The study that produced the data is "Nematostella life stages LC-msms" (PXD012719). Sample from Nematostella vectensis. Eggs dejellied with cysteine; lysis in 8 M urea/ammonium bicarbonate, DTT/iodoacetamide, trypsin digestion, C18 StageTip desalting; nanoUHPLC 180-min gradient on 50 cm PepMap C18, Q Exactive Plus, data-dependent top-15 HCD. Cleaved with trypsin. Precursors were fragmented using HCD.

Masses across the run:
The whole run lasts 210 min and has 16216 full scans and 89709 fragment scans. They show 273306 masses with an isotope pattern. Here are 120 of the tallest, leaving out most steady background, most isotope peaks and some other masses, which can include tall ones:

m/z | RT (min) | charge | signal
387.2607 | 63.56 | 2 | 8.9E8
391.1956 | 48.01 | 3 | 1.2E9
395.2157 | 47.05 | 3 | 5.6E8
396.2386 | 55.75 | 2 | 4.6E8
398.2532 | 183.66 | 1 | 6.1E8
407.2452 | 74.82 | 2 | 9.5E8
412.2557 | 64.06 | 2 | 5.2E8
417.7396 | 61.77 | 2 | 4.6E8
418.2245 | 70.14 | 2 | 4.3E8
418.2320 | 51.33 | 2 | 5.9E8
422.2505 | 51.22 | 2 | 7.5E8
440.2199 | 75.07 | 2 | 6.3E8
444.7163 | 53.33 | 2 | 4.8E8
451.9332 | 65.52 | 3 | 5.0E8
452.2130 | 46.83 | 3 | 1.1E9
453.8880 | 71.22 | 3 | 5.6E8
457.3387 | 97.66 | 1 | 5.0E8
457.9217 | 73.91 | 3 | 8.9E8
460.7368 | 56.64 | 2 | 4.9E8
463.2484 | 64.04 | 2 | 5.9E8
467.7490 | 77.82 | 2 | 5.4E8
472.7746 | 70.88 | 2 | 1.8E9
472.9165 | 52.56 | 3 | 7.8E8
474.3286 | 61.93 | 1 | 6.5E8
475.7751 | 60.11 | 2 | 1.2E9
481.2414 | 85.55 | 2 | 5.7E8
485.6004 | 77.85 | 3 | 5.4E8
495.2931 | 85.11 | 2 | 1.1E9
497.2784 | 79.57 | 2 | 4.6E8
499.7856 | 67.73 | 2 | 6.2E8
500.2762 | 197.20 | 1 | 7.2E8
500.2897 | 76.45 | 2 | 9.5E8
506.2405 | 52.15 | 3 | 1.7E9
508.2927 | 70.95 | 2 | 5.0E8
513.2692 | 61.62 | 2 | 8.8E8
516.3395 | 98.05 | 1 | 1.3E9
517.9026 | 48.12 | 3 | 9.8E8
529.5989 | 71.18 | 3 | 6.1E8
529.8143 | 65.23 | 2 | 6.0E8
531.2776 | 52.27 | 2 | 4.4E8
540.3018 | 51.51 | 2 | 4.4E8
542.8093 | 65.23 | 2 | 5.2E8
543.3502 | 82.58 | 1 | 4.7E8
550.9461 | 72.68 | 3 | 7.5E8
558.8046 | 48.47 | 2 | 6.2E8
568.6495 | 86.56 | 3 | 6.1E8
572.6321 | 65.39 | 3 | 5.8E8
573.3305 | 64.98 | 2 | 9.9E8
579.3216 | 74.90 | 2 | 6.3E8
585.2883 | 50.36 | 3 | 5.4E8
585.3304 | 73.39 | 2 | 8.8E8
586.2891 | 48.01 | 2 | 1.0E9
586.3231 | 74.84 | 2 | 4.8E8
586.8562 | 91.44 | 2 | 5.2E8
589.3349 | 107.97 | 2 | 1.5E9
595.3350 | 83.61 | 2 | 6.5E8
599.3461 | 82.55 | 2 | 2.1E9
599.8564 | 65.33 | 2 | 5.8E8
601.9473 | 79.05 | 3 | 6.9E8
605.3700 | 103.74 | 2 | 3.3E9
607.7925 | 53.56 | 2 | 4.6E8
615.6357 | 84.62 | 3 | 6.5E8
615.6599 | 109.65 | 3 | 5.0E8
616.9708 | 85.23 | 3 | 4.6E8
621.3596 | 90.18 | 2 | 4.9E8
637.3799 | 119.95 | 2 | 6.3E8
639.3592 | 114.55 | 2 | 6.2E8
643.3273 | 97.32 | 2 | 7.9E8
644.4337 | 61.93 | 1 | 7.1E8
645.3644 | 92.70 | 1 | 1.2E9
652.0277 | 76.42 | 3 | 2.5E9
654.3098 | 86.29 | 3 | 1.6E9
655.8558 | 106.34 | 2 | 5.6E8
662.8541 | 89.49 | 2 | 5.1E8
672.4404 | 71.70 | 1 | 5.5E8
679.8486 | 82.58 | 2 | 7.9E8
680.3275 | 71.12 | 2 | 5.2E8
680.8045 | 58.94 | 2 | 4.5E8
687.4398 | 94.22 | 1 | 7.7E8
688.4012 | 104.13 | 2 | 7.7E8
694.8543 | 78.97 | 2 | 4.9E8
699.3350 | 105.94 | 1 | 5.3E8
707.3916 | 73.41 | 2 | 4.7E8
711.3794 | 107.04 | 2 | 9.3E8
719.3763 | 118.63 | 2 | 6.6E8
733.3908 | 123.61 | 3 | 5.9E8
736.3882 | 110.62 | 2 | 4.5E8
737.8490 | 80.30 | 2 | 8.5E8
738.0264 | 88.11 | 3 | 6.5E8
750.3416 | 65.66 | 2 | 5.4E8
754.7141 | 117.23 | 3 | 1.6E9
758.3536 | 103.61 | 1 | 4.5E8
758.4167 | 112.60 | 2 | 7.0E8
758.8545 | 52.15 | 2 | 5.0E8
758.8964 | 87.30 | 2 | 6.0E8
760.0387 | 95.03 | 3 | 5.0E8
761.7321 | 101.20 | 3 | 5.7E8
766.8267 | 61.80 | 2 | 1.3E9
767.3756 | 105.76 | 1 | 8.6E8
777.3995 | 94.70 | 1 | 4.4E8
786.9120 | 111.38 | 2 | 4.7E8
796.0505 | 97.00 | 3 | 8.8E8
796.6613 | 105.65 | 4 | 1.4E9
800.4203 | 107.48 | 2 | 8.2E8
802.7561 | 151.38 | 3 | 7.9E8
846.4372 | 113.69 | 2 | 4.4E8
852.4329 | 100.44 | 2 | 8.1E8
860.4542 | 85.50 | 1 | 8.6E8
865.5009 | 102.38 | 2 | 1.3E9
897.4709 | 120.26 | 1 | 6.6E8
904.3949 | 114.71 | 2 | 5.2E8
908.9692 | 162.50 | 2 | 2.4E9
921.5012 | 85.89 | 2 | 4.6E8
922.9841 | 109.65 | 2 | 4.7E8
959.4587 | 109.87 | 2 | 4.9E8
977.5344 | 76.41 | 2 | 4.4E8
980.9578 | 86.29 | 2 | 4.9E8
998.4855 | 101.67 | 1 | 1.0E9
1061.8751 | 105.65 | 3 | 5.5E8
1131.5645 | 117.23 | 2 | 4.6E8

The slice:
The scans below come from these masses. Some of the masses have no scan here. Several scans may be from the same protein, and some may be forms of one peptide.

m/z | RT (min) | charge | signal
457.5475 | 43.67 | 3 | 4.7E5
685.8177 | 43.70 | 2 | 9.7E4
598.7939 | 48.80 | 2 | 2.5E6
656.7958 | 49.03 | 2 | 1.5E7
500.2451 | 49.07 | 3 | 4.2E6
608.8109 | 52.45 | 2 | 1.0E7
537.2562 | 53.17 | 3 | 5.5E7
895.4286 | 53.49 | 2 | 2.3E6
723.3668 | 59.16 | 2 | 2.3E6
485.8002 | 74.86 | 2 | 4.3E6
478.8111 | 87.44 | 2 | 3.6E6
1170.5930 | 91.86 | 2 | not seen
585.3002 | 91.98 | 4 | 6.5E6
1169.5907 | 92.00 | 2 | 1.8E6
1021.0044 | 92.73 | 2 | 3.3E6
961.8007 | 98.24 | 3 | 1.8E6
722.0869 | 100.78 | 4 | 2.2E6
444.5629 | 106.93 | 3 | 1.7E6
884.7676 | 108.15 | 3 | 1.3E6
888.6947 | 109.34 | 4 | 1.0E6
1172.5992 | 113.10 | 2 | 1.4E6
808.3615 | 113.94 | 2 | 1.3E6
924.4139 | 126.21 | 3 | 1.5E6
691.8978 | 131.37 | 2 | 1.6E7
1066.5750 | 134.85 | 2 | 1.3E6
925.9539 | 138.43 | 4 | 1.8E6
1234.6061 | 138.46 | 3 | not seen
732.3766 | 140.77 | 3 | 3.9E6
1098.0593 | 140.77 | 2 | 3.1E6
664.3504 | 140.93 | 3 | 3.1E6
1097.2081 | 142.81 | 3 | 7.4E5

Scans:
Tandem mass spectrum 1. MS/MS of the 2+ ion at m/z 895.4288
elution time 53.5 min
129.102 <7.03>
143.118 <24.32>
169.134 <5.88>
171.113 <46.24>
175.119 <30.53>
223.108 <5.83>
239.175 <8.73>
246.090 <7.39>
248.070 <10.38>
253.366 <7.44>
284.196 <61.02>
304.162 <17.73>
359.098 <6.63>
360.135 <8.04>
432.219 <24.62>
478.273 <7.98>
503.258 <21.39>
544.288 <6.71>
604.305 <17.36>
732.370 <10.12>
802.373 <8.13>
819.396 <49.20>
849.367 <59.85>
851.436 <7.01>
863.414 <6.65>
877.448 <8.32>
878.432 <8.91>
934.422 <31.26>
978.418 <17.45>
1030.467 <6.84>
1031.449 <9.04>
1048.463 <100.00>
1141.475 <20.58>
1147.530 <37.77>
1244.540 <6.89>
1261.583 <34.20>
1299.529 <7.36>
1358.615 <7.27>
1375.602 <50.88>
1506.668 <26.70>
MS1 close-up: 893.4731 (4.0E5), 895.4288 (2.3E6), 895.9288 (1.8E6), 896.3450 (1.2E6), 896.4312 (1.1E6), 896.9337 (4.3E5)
Peak identities:
ion	m/z
y1 +R	175.119
y2 +E	304.162
y3 +Q	432.219
y4 +A	503.258
y5 +T	604.305
y6 +Q	732.370
y7 +S	819.396
y8 +D	934.422
y9 +N	1048.463
y10 +V	1147.530
y11 +N	1261.583
y12 +N	1375.602
y13 +M	1506.668
b2 +AV	171.113
b3 +I	284.196
y7-NH3	802.373
y9-NH3	1031.449
y11-NH3	1244.540
a2	143.118
internal-MN	246.090
internal-MNN	360.135
Peptide: AVIMNNVNDSQTAQER (99%)

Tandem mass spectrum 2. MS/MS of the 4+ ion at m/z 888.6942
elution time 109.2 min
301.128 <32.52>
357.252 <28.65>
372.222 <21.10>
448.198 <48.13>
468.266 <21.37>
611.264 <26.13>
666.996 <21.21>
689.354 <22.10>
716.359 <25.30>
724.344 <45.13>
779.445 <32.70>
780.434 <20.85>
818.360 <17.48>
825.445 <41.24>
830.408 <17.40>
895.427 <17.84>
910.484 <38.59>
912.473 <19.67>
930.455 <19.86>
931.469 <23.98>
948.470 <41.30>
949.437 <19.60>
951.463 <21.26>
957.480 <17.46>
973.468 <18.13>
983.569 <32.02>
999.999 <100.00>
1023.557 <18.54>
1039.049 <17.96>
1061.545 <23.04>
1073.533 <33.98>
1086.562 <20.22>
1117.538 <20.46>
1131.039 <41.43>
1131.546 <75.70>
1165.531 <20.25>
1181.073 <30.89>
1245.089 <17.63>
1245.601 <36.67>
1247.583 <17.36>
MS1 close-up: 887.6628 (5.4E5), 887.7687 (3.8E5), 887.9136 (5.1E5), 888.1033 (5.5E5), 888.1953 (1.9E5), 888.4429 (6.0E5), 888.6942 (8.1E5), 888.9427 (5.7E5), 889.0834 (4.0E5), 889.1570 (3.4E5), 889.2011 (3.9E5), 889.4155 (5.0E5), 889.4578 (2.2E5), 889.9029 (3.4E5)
Peak identities:
ion	m/z
y4	468.266
y8	957.480
y14++	830.408
y16++ +LE	951.463
y17++ +P	999.999
y17+++	666.996
y18++ +F	1073.533
y19++ +D	1131.039
y21++ +EV	1245.089
b9	948.470
b10 +I	1061.545
b9-H2O	930.455
y19++ isotope	1131.546
y21++ isotope	1245.601
Peptide: EPPQPLSQAIEVDFPLETSEQEKQFVDVHGR with an M+2 precursor (90%)

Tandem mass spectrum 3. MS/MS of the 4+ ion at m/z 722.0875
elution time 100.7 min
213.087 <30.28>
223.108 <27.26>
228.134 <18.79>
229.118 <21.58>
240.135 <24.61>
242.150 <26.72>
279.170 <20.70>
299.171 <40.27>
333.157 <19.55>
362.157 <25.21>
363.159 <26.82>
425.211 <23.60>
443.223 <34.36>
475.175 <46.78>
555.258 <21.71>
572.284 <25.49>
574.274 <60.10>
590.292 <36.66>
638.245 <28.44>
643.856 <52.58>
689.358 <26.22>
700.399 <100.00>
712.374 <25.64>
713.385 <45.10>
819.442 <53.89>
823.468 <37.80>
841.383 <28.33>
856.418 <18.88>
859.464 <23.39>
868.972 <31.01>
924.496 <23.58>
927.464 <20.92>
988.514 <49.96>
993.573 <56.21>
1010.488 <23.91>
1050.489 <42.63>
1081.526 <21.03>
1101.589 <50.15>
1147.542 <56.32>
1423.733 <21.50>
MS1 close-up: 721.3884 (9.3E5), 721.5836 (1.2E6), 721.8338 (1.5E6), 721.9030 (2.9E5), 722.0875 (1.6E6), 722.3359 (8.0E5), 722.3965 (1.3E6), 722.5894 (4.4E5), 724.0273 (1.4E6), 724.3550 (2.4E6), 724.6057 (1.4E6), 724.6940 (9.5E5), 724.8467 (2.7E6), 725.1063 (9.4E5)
Peak identities:
ion	m/z
y8	1010.488
y14++	841.383
Peptide: RHEAYFDSVVPDKNGC(+57.02)LDLSEFMR (60%)

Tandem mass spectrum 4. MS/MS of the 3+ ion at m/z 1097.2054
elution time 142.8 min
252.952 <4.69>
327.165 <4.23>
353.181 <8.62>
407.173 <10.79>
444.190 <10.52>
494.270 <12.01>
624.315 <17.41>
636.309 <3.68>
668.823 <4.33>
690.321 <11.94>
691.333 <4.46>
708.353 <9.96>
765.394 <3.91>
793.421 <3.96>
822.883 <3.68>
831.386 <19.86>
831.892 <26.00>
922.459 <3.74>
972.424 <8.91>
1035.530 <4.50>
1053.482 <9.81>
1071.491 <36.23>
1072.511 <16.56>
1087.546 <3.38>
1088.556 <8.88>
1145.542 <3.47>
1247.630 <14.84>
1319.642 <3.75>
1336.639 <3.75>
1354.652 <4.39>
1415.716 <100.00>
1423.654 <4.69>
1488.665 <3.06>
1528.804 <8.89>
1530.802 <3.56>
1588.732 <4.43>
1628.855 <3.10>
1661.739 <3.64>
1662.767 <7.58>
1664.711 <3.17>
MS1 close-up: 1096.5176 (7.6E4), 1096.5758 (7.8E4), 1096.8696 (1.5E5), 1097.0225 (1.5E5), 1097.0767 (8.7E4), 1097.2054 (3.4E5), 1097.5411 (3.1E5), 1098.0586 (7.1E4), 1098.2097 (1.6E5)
Peak identities:
ion	m/z
y4	494.270
y7 +AID	793.421
y8 +E	922.459
y9 +L	1035.530
y11 +PD	1247.630
y11++	624.315
y13 +PA	1415.716
y13++	708.353
y14 +I	1528.804
b10	972.424
b11 +V	1071.491
b14 +PSV	1354.652
b16 +C(+57.02)F	1661.739
y6-NH3++	353.181
b4-H2O	327.165
b11-H2O	1053.482
b14-H2O	1336.639
internal-VC(+57.02)F	407.173
internal-PSVC(+57.02)	444.190
internal-PSVC(+57.02)FV	690.321
Peptide: VASSPGEQSEVPSVC(+57.02)FVIPAPDLEAIDFATR with an M+1 precursor (90%)

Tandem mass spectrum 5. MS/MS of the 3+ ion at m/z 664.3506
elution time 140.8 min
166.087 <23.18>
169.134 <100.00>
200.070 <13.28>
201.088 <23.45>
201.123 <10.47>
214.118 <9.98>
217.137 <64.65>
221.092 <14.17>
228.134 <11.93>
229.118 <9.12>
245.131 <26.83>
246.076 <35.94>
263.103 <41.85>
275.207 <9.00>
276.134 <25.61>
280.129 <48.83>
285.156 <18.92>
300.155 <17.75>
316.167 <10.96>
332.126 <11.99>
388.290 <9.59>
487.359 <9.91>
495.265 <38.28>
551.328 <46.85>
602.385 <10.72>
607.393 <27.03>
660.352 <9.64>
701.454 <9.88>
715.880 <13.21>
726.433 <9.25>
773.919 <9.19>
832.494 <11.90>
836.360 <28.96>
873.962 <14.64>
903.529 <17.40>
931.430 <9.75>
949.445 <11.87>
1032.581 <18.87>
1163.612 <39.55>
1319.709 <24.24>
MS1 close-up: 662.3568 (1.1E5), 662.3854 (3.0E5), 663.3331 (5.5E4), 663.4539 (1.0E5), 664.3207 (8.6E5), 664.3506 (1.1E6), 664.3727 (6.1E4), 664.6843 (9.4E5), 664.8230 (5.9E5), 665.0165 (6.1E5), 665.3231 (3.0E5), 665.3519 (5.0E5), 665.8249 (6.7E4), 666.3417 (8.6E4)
Peak identities:
ion	m/z
y2 +KK	275.207
y3 +L	388.290
y4 +V	487.359
y5 +D	602.385
y6 +V	701.454
y7 +M	832.494
y8 +A	903.529
y9 +E	1032.581
y10 +M	1163.612
y12 +GV	1319.709
y12++	660.352
y14++ +VQ	773.919
y16++ +AE	873.962
b2 +LM	245.131
b3 +A	316.167
a2	217.137
internal-VQG	285.156
internal-AEV	300.155
internal-MAE	332.126
Peptide: LMAEVQGVMEAMVDVLKK (99%)

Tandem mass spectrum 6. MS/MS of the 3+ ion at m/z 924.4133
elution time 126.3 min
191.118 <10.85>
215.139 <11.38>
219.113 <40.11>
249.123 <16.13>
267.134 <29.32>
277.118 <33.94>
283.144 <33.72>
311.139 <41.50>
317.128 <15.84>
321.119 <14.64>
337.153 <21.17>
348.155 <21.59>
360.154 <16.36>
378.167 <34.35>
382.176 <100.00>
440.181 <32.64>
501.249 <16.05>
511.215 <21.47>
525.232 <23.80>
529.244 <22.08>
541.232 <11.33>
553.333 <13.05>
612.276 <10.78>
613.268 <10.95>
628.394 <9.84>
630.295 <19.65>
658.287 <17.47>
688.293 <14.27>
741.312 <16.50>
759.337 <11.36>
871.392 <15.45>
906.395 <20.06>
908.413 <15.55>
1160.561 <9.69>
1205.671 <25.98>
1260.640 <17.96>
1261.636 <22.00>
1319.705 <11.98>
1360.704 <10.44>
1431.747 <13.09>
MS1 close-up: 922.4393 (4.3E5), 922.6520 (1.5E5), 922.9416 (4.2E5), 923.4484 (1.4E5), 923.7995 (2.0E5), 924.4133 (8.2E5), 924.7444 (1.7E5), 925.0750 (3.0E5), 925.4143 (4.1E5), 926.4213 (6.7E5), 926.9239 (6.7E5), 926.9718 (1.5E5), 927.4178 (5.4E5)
Peak identities:
ion	m/z
y5	525.232
b15++	871.392
Peptide: NSFNFWFNPADDKTGGMLMAGAYTN with an M+2 precursor (60%)

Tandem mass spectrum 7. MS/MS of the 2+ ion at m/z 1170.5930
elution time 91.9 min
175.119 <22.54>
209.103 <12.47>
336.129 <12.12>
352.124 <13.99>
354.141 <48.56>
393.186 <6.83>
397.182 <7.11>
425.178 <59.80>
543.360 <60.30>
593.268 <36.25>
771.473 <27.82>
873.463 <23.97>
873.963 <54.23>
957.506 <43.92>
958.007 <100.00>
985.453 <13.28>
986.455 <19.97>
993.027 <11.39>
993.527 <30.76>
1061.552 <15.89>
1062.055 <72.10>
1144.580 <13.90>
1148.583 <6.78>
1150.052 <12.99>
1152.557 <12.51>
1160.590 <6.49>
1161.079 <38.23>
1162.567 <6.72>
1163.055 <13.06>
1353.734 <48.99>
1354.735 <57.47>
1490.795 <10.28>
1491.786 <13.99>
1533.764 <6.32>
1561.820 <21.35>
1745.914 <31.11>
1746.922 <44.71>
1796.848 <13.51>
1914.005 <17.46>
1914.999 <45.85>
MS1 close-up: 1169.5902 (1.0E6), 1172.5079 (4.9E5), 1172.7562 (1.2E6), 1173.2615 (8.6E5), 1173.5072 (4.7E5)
Peak identities:
ion	m/z
y1 +R	175.119
y5	543.360
y7 +LD	771.473
y12	1353.734
y13 +H	1490.795
y16 +PGT	1745.914
y16++	873.463
y18 +PA	1914.005
y18++	957.506
y19++ +A	993.027
y20++ +H	1061.552
b3 +TDH	354.141
b4 +A	425.178
b6 +PA	593.268
b10	985.453
b3-H2O	336.129
a4	397.182
parent-H2O++	1160.590
parent-NH3++	1161.079
internal-HA	209.103
internal-PGTH	393.186
y16++ isotope	873.963
y18++ isotope	958.007
b10 isotope	986.455
y19++ isotope	993.527
y20++ isotope	1062.055
y12 isotope	1354.735
y13 isotope	1491.786
y16 isotope	1746.922
y18 isotope	1914.999
Peptide: TDHAPAPGTHPIEQDLDAILAR with an M+2 precursor (90%)

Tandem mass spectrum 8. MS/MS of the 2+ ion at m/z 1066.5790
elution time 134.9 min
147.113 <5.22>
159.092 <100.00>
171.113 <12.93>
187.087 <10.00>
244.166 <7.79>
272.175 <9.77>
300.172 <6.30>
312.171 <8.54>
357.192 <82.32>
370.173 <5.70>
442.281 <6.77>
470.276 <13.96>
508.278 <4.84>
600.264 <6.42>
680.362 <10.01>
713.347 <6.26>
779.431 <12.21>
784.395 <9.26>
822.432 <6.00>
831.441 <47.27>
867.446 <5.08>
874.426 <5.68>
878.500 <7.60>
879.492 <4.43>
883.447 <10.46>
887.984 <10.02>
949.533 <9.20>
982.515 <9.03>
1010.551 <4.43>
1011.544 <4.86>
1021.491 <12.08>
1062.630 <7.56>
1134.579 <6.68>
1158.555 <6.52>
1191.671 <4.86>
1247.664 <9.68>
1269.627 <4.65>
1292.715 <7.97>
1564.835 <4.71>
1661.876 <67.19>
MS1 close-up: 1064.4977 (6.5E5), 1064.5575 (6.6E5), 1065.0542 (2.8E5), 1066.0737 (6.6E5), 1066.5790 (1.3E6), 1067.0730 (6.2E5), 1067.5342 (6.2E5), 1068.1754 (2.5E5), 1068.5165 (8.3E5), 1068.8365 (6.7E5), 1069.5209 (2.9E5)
Peak identities:
ion	m/z
y1 +K	147.113
y4 +DFV	508.278
y6 +TA	680.362
y7 +V	779.431
y8 +V	878.500
y9 +A	949.533
y10 +L	1062.630
y11 +E	1191.671
y12 +T	1292.715
y15 +GSQ	1564.835
y16 +P	1661.876
y16++	831.441
y17++ +L	887.984
b2 +AV	171.113
b3 +W	357.192
b4 +L	470.276
y16-H2O++	822.432
a4	442.281
internal-WL-CO	272.175
internal-WL	300.172
internal-PGSQ	370.173
internal-PGSQTE	600.264
W immonium	159.092
Peptide: AVWLPGSQTELAVVTADFVK with an M+1 precursor (99%)

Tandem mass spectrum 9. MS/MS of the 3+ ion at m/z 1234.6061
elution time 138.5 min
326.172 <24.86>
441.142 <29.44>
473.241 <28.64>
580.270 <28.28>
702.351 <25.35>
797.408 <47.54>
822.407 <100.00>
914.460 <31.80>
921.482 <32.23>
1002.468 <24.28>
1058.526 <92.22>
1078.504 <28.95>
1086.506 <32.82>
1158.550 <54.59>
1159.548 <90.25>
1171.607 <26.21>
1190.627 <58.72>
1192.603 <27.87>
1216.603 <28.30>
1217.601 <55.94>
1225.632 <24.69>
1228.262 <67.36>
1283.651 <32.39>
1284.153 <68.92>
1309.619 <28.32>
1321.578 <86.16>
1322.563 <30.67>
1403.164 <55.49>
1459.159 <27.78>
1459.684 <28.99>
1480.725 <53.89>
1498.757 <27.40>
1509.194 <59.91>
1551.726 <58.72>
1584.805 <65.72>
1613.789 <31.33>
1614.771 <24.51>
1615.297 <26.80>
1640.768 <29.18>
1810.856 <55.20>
Peak identities:
ion	m/z
y7	822.407
y8 +V	921.482
y9 +H	1058.526
y10 +L	1171.607
y15	1584.805
y22++	1190.627
y25++ +HC(+57.02)Q	1403.164
y28++ +FFE	1614.771
b4	473.241
b10	1321.578
b18-H2O++	1078.504
parent-H2O+++	1228.262
internal-PID	326.172
Peptide: FPIDFFEHC(+57.02)QPLN(+0.98)DIELGGADLLHVYNAQQAK with an M+1 precursor (55%); else FPIDFFEHC(+57.02)QPLNDIELGGADLLHVYNAQQAK with an M+2 precursor (30%)
The 1 Da shift has two readings: isotope or deamidation.

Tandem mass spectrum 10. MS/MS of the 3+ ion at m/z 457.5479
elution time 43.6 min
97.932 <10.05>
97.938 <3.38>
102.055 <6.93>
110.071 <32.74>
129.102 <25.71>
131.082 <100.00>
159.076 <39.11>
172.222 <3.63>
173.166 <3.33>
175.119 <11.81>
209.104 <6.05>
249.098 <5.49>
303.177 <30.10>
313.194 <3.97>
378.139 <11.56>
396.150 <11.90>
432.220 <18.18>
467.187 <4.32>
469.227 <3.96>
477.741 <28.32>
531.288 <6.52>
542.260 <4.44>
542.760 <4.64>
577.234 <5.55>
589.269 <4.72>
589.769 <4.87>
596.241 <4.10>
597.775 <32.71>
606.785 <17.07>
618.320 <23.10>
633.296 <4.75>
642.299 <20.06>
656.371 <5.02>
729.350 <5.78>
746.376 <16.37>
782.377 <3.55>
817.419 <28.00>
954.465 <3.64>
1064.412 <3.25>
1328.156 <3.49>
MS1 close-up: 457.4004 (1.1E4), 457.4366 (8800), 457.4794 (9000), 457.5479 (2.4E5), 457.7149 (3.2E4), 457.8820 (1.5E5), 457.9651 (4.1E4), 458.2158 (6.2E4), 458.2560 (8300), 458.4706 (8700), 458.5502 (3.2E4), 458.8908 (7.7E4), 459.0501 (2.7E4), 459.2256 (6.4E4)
Peak identities:
ion	m/z
y1 +R	175.119
y2 +Q	303.177
y3 +E	432.220
y4 +V	531.288
y5 +S	618.320
y6 +Q	746.376
y7 +A	817.419
y8 +H	954.465
y8++	477.741
y9++ +E	542.260
y10++ +E	606.785
y11++ +A	642.299
b2 +SA	159.076
y6-NH3	729.350
y8-NH3++	469.227
y10-H2O++	597.775
y11-H2O++	633.296
a2	131.082
internal-HA	209.104
internal-EEH-H2O	378.139
internal-EEH	396.150
internal-AEEH	467.187
E immonium	102.055
H immonium	110.071
y9++ isotope	542.760
Peptide: SAEEHAQSVEQR (99%)

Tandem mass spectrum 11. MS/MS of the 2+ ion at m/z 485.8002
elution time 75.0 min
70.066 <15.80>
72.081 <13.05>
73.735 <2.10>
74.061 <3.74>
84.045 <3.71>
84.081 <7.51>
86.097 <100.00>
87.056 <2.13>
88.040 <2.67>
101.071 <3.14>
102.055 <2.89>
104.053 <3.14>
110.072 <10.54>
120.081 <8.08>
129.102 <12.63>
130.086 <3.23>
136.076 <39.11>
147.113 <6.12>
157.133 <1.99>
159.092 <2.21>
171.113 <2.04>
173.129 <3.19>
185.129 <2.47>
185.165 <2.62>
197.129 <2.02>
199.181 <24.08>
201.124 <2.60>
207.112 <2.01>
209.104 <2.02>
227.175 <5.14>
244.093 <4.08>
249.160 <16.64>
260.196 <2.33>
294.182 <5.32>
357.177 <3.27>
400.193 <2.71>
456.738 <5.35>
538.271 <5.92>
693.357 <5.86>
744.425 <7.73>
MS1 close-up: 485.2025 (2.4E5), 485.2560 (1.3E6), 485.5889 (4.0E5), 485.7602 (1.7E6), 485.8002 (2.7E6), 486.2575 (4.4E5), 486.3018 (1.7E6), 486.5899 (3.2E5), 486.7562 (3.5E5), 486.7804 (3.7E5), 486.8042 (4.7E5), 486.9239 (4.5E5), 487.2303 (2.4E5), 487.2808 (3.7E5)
Peak identities:
ion	m/z
y1 +K	147.113
y2 +L	260.196
y6	744.425
b2 +LL	227.175
y1-H2O	129.102
y1-NH3	130.086
a2	199.181
internal-NE	244.093
internal-LNE	357.177
E-H2O immonium	84.045
K-NH3 immonium	84.081
L/I immonium	86.097
N immonium	87.056
Q immonium	101.071
E immonium	102.055
Peptide: LLNELQLK (90%)

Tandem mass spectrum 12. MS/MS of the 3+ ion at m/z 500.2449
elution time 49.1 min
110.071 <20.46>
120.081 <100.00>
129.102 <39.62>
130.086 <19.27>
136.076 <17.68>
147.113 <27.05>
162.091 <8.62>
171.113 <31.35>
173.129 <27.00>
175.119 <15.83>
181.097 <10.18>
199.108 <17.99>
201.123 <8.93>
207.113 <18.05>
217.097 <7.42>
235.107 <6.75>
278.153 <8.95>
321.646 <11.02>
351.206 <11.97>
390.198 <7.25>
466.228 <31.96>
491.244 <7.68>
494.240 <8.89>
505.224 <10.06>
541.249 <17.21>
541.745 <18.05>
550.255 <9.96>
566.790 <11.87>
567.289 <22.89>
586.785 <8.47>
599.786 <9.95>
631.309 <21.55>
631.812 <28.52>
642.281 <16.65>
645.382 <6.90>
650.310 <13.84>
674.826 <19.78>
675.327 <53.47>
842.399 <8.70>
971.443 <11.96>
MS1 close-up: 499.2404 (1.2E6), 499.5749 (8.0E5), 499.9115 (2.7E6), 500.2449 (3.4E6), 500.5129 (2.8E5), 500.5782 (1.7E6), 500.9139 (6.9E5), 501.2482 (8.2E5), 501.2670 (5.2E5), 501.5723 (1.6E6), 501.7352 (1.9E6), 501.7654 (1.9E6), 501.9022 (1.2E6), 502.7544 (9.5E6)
Peak identities:
ion	m/z
y1 +K	147.113
y3 +NE	390.198
y4 +D	505.224
y5 +H	642.281
y5++	321.646
y7 +SL	842.399
y8 +E	971.443
y9++ +Q	550.255
y10++ +V	599.786
y11++ +T	650.310
y12+++ +P	466.228
b2 +TP	199.108
y1-H2O	129.102
y1-NH3	130.086
y9-H2O++	541.249
y9-NH3++	541.745
b2-H2O	181.097
a2	171.113
parent-NH3+++	494.240
H immonium	110.071
Peptide: TPTVQESLHDNEK with an M+1 precursor (99%)

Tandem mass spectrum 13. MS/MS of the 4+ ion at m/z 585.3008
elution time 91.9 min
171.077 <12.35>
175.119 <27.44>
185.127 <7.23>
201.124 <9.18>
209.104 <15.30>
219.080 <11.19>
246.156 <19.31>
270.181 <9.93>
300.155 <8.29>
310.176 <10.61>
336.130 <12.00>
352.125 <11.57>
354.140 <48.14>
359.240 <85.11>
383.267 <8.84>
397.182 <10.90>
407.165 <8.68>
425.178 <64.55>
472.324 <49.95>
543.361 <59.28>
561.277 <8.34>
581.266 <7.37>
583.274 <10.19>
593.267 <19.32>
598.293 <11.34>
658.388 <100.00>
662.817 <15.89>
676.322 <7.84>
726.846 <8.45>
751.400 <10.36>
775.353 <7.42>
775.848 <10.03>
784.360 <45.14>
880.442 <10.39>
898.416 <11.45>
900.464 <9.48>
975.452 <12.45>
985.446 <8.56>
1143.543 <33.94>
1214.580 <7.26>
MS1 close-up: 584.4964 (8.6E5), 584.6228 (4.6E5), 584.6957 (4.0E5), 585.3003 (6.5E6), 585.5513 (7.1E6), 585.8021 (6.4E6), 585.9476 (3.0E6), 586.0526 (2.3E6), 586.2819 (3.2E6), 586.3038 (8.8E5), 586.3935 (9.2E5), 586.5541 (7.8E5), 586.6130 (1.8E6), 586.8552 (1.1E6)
Peak identities:
ion	m/z
y1 +R	175.119
y2 +A	246.156
y3 +L	359.240
y4 +I	472.324
y5 +A	543.361
y6 +D	658.388
b3 +TDH	354.140
b4 +A	425.178
b6 +PA	593.267
b10	985.446
b12++ +PI	598.293
b13++ +E	662.817
b14++ +Q	726.846
b15++ +D	784.360
b17++ +LD	898.416
y17-NH3++	900.464
b3-H2O	336.130
b4-H2O	407.165
b15-H2O++	775.353
b15-NH3++	775.848
a4	397.182
internal-AI	185.127
internal-HA	209.104
internal-LDA	300.155
internal-PAPGTH	561.277
internal-PIEQD	583.274
Peptide: TDHAPAPGTHPIEQDLDAILAR (99%)

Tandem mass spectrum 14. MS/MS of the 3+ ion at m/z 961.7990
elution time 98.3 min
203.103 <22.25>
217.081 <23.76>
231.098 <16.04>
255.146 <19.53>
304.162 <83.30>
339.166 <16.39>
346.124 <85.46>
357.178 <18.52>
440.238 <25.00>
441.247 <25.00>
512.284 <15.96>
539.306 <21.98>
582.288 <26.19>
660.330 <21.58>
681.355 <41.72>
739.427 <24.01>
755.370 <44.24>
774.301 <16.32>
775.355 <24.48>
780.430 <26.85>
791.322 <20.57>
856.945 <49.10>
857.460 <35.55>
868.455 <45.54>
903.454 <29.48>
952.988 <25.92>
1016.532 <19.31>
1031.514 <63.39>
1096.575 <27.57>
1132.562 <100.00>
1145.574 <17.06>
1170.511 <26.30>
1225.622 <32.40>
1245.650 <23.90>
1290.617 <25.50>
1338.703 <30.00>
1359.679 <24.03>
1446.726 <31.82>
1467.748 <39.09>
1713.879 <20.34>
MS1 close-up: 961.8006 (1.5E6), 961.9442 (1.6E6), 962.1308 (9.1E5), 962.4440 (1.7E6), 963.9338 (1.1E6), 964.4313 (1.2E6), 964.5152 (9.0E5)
Peak identities:
ion	m/z
y2 +ER	304.162
y5 +LQD	660.330
y6 +D	775.355
y7 +K	903.454
y8 +I	1016.532
y9 +E	1145.574
y14++	856.945
b2 +SE	217.081
b3 +E	346.124
b10	1170.511
internal-DLQ	357.178
Peptide: SEETLNMDHIPTQLQEIKDLQDER with an M+1 precursor (90%)

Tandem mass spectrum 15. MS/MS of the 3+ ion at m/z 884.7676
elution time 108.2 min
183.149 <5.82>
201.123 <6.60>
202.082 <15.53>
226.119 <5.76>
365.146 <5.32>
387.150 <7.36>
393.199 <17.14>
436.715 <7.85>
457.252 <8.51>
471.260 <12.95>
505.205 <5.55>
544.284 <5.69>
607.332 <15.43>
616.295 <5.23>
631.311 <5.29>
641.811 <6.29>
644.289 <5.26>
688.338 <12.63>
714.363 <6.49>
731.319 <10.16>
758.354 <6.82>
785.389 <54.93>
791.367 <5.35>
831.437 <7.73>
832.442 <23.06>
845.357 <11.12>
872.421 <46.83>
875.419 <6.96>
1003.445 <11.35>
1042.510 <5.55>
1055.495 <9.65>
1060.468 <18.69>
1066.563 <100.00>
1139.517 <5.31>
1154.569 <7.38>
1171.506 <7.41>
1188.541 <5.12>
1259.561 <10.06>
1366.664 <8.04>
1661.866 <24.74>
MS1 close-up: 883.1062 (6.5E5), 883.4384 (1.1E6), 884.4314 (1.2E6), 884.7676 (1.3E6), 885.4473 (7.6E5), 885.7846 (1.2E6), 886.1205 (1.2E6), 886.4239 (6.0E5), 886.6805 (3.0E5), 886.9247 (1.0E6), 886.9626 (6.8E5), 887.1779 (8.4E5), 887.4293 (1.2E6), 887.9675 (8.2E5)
Peak identities:
ion	m/z
y4	457.252
y5 +S	544.284
y6 +S	631.311
y7 +G	688.338
y8 +P	785.389
y8++	393.199
y9 +S	872.421
y9++	436.715
y16++	758.354
internal-PSSD	387.150
Peptide: VSLSFLSSDSLPSSDSGISPGSSPQGR with an M+1 precursor (90%)

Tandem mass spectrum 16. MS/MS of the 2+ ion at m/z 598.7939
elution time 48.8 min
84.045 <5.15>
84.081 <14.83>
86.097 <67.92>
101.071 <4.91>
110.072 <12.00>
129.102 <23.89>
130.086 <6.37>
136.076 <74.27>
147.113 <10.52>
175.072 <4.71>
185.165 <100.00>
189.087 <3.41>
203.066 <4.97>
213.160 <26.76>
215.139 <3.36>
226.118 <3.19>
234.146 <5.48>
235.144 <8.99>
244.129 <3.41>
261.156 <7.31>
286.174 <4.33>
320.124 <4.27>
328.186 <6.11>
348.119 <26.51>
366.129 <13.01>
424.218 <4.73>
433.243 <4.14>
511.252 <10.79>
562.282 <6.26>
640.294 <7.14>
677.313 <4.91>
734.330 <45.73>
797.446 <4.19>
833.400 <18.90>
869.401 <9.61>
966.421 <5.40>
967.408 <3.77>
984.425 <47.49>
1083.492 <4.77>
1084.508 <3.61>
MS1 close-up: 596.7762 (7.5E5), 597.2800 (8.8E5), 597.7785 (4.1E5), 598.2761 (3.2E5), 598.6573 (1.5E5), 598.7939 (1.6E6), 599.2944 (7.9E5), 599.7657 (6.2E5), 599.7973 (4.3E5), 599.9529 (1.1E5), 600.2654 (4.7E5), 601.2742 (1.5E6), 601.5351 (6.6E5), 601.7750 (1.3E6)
Peak identities:
ion	m/z
y1 +K	147.113
y2 +N	261.156
y3 +Y	424.218
y4 +S	511.252
y5 +E	640.294
y7 +TQ	869.401
y8 +D	984.425
y9 +V	1083.492
b2 +LV	213.160
b3 +D	328.186
y1-H2O	129.102
y1-NH3	130.086
y2-NH3	244.129
y8-H2O	966.421
y8-NH3	967.408
a2	185.165
E-H2O immonium	84.045
K-NH3 immonium	84.081
L/I immonium	86.097
Q immonium	101.071
Y immonium	136.076
Peptide: LVDTQESYNK (99%)

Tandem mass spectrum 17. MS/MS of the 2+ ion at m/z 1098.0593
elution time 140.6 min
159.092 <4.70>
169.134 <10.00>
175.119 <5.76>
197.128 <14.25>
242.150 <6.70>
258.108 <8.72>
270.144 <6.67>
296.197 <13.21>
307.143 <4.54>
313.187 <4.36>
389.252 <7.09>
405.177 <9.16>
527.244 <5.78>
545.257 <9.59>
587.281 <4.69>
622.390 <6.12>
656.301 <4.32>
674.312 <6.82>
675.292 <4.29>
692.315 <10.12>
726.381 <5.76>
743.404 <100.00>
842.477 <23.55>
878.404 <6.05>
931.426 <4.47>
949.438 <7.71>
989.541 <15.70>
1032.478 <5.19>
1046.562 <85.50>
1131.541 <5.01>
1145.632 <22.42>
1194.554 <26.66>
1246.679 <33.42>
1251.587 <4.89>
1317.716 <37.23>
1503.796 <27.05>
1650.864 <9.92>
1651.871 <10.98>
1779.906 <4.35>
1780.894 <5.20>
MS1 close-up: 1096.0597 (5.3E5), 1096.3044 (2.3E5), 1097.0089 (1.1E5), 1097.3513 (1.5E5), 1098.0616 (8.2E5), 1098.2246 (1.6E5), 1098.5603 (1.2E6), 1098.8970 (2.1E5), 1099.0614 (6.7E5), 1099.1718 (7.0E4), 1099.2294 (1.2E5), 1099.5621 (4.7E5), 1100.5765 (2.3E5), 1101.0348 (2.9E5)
Peak identities:
ion	m/z
y1 +R	175.119
y3 +LT	389.252
y7	743.404
y8 +V	842.477
y9 +F	989.541
y10 +G	1046.562
y11 +V	1145.632
y12 +T	1246.679
y13 +A	1317.716
y14 +W	1503.796
y15 +F	1650.864
y16 +E	1779.906
b5	545.257
b7 +FW	878.404
b8 +A	949.438
y7-NH3	726.381
b3-H2O	270.144
b5-H2O	527.244
b6-H2O	674.312
b6-NH3	675.292
b8-H2O	931.426
b9-H2O	1032.478
b10-H2O	1131.541
internal-VP-CO	169.134
internal-VP	197.128
internal-IQ	242.150
internal-QE	258.108
internal-QEF	405.177
W immonium	159.092
y15 isotope	1651.871
y16 isotope	1780.894
Peptide: SSIQEFWATVGFVPGAELTR (99%)

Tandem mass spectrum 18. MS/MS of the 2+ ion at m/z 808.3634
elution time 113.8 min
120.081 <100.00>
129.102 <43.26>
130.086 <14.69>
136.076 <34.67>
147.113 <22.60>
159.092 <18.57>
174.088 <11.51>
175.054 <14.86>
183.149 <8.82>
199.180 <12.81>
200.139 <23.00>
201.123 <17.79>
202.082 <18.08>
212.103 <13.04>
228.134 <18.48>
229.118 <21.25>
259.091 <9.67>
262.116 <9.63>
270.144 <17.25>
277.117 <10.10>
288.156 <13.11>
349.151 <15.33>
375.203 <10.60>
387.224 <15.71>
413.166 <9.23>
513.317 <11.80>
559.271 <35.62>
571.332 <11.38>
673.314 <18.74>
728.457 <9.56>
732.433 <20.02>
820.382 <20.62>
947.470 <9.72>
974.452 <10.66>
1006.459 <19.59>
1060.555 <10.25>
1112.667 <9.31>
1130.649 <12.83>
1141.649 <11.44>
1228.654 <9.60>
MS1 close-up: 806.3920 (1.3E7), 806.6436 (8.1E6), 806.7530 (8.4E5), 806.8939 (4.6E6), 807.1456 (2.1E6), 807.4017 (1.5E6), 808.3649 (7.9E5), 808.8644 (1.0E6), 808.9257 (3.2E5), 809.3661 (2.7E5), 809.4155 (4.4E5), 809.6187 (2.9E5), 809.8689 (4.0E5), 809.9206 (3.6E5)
Peak identities:
ion	m/z
y1 +K	147.113
y5	559.271
y6 +N	673.314
y7 +F	820.382
y8 +W	1006.459
b2 +NS	202.082
b3 +F	349.151
y1-H2O	129.102
y1-NH3	130.086
a2	174.088
internal-NP	212.103
internal-FN	262.116
internal-PAED	413.166
F immonium	120.081
W immonium	159.092
Peptide: NSFNFWFNPAEDK (99%)

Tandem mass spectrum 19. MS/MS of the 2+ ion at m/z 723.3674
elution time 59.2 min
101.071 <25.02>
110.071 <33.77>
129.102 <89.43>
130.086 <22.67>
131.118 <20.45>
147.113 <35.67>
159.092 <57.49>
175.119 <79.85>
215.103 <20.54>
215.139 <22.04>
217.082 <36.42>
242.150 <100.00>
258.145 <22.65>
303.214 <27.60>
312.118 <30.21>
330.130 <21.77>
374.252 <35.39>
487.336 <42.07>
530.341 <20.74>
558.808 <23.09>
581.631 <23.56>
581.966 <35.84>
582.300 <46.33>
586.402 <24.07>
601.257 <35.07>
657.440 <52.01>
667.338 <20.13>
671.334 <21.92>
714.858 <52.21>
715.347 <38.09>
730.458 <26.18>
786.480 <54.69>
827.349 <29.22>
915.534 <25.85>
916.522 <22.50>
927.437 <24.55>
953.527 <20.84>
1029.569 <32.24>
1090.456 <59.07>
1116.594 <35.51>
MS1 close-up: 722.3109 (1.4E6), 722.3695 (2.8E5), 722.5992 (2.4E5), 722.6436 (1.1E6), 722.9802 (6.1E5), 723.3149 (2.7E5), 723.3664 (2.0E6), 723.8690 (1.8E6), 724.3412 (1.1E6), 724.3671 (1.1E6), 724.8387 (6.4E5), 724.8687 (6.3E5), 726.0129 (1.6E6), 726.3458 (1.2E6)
Peak identities:
ion	m/z
y1 +R	175.119
y2 +K	303.214
y3 +A	374.252
y4 +L	487.336
y5 +V	586.402
y6 +A	657.440
y7 +E	786.480
y8 +E	915.534
y9 +N	1029.569
y10 +S	1116.594
y10++	558.808
b2 +(+42.01)-AT	215.103
b3 +D	330.130
b3-H2O	312.118
parent-NH3++	714.858
Peptide: (+42.01)-ATDSNEEAVLAKR (99%)

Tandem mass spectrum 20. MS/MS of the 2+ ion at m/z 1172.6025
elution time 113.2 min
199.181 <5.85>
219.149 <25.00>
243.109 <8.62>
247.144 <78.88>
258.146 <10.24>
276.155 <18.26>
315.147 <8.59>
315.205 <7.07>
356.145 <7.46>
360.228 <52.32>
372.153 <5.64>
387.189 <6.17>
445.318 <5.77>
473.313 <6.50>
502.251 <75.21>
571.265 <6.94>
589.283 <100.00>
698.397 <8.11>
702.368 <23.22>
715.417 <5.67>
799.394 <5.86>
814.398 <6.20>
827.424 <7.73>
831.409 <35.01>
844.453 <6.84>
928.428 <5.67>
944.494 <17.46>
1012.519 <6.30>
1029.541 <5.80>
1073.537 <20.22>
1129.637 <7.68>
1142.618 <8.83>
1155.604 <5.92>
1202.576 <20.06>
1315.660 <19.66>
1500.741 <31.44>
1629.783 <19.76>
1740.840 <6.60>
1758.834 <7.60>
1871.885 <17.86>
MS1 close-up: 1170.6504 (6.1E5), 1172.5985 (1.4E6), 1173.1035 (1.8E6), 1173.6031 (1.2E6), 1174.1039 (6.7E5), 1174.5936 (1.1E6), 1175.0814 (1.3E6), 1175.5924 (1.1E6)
Peak identities:
ion	m/z
y2 +EK	276.155
y4 +PE	502.251
y5 +S	589.283
y6 +I	702.368
y7 +E	831.409
y8 +I	944.494
y9 +E	1073.537
y10 +E	1202.576
y11 +L	1315.660
y13 +GQ	1500.741
y14 +E	1629.783
y16 +NQ	1871.885
b2 +VF	247.144
b3 +I	360.228
b4 +I	473.313
b6 +NQ	715.417
b7 +E	844.453
b9 +GQ	1029.541
b10 +L	1142.618
y2-H2O	258.146
y3-H2O	387.189
b7-NH3	827.424
b9-NH3	1012.519
a2	219.149
a4	445.318
internal-NQ	243.109
internal-PEE	356.145
internal-NQE	372.153
Peptide: VFIINQEGQLEEIEISPEEK (99%)

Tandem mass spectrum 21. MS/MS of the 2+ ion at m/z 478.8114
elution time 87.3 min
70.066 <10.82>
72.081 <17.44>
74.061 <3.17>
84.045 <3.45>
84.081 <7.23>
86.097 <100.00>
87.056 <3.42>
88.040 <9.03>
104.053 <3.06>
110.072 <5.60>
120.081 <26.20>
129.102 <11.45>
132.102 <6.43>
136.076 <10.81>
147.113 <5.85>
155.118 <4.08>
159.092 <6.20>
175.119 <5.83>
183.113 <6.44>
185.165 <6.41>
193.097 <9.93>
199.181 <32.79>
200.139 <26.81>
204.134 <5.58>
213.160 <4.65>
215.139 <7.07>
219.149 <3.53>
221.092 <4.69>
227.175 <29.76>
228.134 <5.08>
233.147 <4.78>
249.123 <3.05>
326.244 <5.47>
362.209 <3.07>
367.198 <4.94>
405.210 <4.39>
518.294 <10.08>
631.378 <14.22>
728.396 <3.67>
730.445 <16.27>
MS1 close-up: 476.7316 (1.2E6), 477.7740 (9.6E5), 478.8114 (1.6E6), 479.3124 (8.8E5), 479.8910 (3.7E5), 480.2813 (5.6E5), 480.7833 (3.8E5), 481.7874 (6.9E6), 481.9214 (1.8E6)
Peak identities:
ion	m/z
y1 +R	175.119
y3 +TE	405.210
y4 +L	518.294
y5 +L	631.378
y6 +V	730.445
b2 +LL	227.175
b3 +V	326.244
a2	199.181
internal-LV-CO	185.165
internal-LV	213.160
internal-LT	215.139
V immonium	72.081
T immonium	74.061
E-H2O immonium	84.045
L/I immonium	86.097
Peptide: LLVLLTER (99%)

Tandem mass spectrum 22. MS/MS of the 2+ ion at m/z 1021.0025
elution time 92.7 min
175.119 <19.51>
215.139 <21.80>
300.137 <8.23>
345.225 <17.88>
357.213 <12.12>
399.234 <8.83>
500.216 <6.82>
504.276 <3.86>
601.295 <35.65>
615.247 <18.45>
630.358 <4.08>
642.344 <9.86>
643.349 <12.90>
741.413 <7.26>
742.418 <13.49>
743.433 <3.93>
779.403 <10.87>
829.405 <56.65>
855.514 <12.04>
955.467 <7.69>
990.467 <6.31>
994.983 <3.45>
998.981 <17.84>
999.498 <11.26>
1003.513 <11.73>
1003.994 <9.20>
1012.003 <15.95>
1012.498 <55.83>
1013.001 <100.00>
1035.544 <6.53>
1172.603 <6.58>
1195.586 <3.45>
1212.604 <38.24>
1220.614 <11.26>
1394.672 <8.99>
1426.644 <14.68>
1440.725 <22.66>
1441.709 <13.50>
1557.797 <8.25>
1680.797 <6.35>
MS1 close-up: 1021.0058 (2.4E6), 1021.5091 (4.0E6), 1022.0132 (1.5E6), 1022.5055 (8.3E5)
Peak identities:
ion	m/z
y1 +R	175.119
y10	1212.604
y12 +LD	1440.725
b3 +RLE	399.234
b5 +SD	601.295
b7 +LD	829.405
y10-NH3	1195.586
parent-H2O++	1012.003
parent-NH3++	1012.498
parent-NH3++ isotope	1013.001
Peptide: RLESDLDQLTYQMTTAR (90%)

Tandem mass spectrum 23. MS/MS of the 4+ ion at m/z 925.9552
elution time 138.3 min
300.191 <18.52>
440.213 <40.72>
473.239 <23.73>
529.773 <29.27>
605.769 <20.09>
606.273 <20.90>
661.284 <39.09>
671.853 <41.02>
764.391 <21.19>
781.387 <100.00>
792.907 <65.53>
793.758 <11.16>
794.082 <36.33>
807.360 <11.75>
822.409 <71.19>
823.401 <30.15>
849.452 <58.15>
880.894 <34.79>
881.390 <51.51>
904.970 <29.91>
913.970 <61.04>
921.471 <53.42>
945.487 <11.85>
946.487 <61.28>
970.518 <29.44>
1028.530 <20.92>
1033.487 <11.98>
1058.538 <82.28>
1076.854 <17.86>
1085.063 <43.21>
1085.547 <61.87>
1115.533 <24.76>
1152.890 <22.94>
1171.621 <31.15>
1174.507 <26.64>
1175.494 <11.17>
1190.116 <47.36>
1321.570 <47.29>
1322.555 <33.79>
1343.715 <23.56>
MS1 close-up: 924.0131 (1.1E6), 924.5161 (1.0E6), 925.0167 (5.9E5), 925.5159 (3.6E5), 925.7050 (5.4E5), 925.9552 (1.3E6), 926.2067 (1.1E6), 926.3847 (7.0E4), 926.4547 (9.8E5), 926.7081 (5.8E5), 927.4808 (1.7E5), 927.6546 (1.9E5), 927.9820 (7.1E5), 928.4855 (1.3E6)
Peak identities:
ion	m/z
y7	822.409
y8 +V	921.471
y9 +H	1058.538
y9++	529.773
y10 +L	1171.621
y14++	764.391
y15++ +G	792.907
y16++ +L	849.452
y17++ +E	913.970
y18++ +I	970.518
y20++ +ND	1085.063
y22++ +PL	1190.116
y22+++	793.758
b4	473.239
b8	1033.487
b10 +C(+57.02)Q	1321.570
b10++	661.284
b14++	880.894
b19++	1115.533
y17-H2O++	904.970
b9-H2O	1175.494
internal-PLND	440.213
b14++ isotope	881.390
Peptide: FPIDFFEHC(+57.02)QPLNDIELGGADLLHVYNAQQAK with an M+1 precursor (90%)

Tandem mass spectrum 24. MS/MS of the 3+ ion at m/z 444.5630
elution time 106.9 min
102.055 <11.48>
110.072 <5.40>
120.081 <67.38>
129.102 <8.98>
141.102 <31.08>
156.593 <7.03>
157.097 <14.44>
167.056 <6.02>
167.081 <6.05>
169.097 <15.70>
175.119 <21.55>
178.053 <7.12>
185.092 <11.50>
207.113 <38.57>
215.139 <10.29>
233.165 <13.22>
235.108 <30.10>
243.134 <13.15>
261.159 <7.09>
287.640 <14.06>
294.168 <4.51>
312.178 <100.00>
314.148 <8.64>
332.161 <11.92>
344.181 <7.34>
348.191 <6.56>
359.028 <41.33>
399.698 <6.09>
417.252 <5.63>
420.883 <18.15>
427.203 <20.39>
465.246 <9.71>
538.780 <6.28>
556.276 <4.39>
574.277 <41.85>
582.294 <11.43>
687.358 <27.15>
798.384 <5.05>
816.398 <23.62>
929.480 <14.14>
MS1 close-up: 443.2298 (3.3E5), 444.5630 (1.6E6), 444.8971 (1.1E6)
Peak identities:
ion	m/z
y1 +R	175.119
y2 +H	312.178
y2++	156.593
y3 +D	427.203
y4 +F	574.277
y4++	287.640
y5 +L	687.358
y5++	344.181
y6 +E	816.398
y7 +L	929.480
y7++	465.246
y8++ +F	538.780
y9++ +S	582.294
y10+++ +P	420.883
b2 +AP	169.097
y2-H2O	294.168
y6-H2O	798.384
y6-H2O++	399.698
a2	141.102
internal-PS-CO	157.097
internal-PS-H2O	167.081
internal-PS	185.092
internal-SF-CO	207.113
internal-LE-CO	215.139
internal-FL-CO	233.165
internal-SF	235.108
internal-LE	243.134
internal-FL	261.159
internal-PSF-H2O	314.148
internal-PSF	332.161
internal-SFL	348.191
E immonium	102.055
H immonium	110.072
F immonium	120.081
Peptide: APSFLELFDHR (99%)

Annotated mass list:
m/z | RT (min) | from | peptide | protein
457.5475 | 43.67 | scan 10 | SAEEHAQSVEQR | Calponin-homology (CH) domain-containing protein (A7SF38)
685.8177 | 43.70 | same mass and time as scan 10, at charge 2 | SAEEHAQSVEQR | Calponin-homology (CH) domain-containing protein (A7SF38)
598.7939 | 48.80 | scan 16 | LVDTQESYNK | Calponin-homology (CH) domain-containing protein (A7SF38)
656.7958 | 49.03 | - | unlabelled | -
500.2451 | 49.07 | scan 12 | TPTVQESLHDNEK with an M+1 precursor | Calponin-homology (CH) domain-containing protein (A7SF38)
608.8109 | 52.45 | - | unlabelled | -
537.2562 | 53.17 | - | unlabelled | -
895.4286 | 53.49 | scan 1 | AVIMNNVNDSQTAQER | Calponin-homology (CH) domain-containing protein (A7SF38)
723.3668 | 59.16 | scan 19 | (+42.01)-ATDSNEEAVLAKR | EF-hand domain-containing protein (A7RLF7)
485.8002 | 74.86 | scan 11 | LLNELQLK | UBR-type domain-containing protein (A7RYW6)
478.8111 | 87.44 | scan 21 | LLVLLTER | Calponin-homology (CH) domain-containing protein (A7SF38)
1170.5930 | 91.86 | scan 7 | TDHAPAPGTHPIEQDLDAILAR with an M+2 precursor | Calponin-homology (CH) domain-containing protein (A7SF38)
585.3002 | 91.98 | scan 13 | TDHAPAPGTHPIEQDLDAILAR | Calponin-homology (CH) domain-containing protein (A7SF38)
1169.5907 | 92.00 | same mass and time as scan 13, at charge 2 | TDHAPAPGTHPIEQDLDAILAR | Calponin-homology (CH) domain-containing protein (A7SF38)
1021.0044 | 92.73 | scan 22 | RLESDLDQLTYQMTTAR | Calponin-homology (CH) domain-containing protein (A7SF38)
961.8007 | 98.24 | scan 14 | SEETLNMDHIPTQLQEIKDLQDER with an M+1 precursor | Calponin-homology (CH) domain-containing protein (A7SF38)
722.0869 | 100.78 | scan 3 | RHEAYFDSVVPDKNGC(+57.02)LDLSEFMR (uncertain) | EF-hand domain-containing protein (A7RLF7), if the peptide is right
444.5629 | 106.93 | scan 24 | APSFLELFDHR | UBR-type domain-containing protein (A7RYW6)
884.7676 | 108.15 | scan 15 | VSLSFLSSDSLPSSDSGISPGSSPQGR with an M+1 precursor | Calponin-homology (CH) domain-containing protein (A7SF38)
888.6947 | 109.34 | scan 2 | EPPQPLSQAIEVDFPLETSEQEKQFVDVHGR with an M+2 precursor | Calponin-homology (CH) domain-containing protein (A7SF38)
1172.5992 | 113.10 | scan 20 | VFIINQEGQLEEIEISPEEK | Calponin-homology (CH) domain-containing protein (A7SF38)
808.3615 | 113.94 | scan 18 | NSFNFWFNPAEDK | EF-hand domain-containing protein (A7RLF7)
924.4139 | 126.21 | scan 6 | NSFNFWFNPADDKTGGMLMAGAYTN with an M+2 precursor (uncertain) | a variant or close relative of EF-hand domain-containing protein (A7RLF7), if the peptide is right
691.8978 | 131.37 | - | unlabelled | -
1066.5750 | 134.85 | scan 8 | AVWLPGSQTELAVVTADFVK with an M+1 precursor | UBR-type domain-containing protein (A7RYW6)
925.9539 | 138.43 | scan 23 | FPIDFFEHC(+57.02)QPLNDIELGGADLLHVYNAQQAK with an M+1 precursor | UBR-type domain-containing protein (A7RYW6)
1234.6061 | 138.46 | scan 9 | FPIDFFEHC(+57.02)QPLN(+0.98)DIELGGADLLHVYNAQQAK with an M+1 precursor (uncertain) | UBR-type domain-containing protein (A7RYW6)
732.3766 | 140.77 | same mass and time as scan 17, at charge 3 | SSIQEFWATVGFVPGAELTR | EF-hand domain-containing protein (A7RLF7)
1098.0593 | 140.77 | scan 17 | SSIQEFWATVGFVPGAELTR | EF-hand domain-containing protein (A7RLF7)
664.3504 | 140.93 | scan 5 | LMAEVQGVMEAMVDVLKK | Calponin-homology (CH) domain-containing protein (A7SF38)
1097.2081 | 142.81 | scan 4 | VASSPGEQSEVPSVC(+57.02)FVIPAPDLEAIDFATR with an M+1 precursor | Calponin-homology (CH) domain-containing protein (A7SF38)

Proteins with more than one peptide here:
- Scans 1, 2, 4, 5, 7, 10, 12, 13, 14, 15, 16, 20, 21 and 22: 13 peptides of Calponin-homology (CH) domain-containing protein (NEMVEDRAFT_v1g211305, A7SF38). These scans cover residues 264-276, 374-383, 577-603, 1081-1111, 1239-1262, 1441-1452, 1536-1553, 1700-1715, 1795-1802, 2189-2210, 2382-2398, 2794-2824 and 2993-3012 of its 3031 residues.
- Scans 8, 9, 11, 23 and 24: 4 peptides of UBR-type domain-containing protein (NEMVEDRAFT_v1g164322, A7RYW6). These scans cover residues 340-347, 1354-1373, 1637-1668 and 1714-1724 of its 1764 residues.
- Scans 17, 18 and 19: 3 peptides of EF-hand domain-containing protein (NEMVEDRAFT_v1g198826, A7RLF7). These scans cover residues 2-14, 58-77 and 164-176 of its 188 residues. Scans 3 and 6 may belong here too.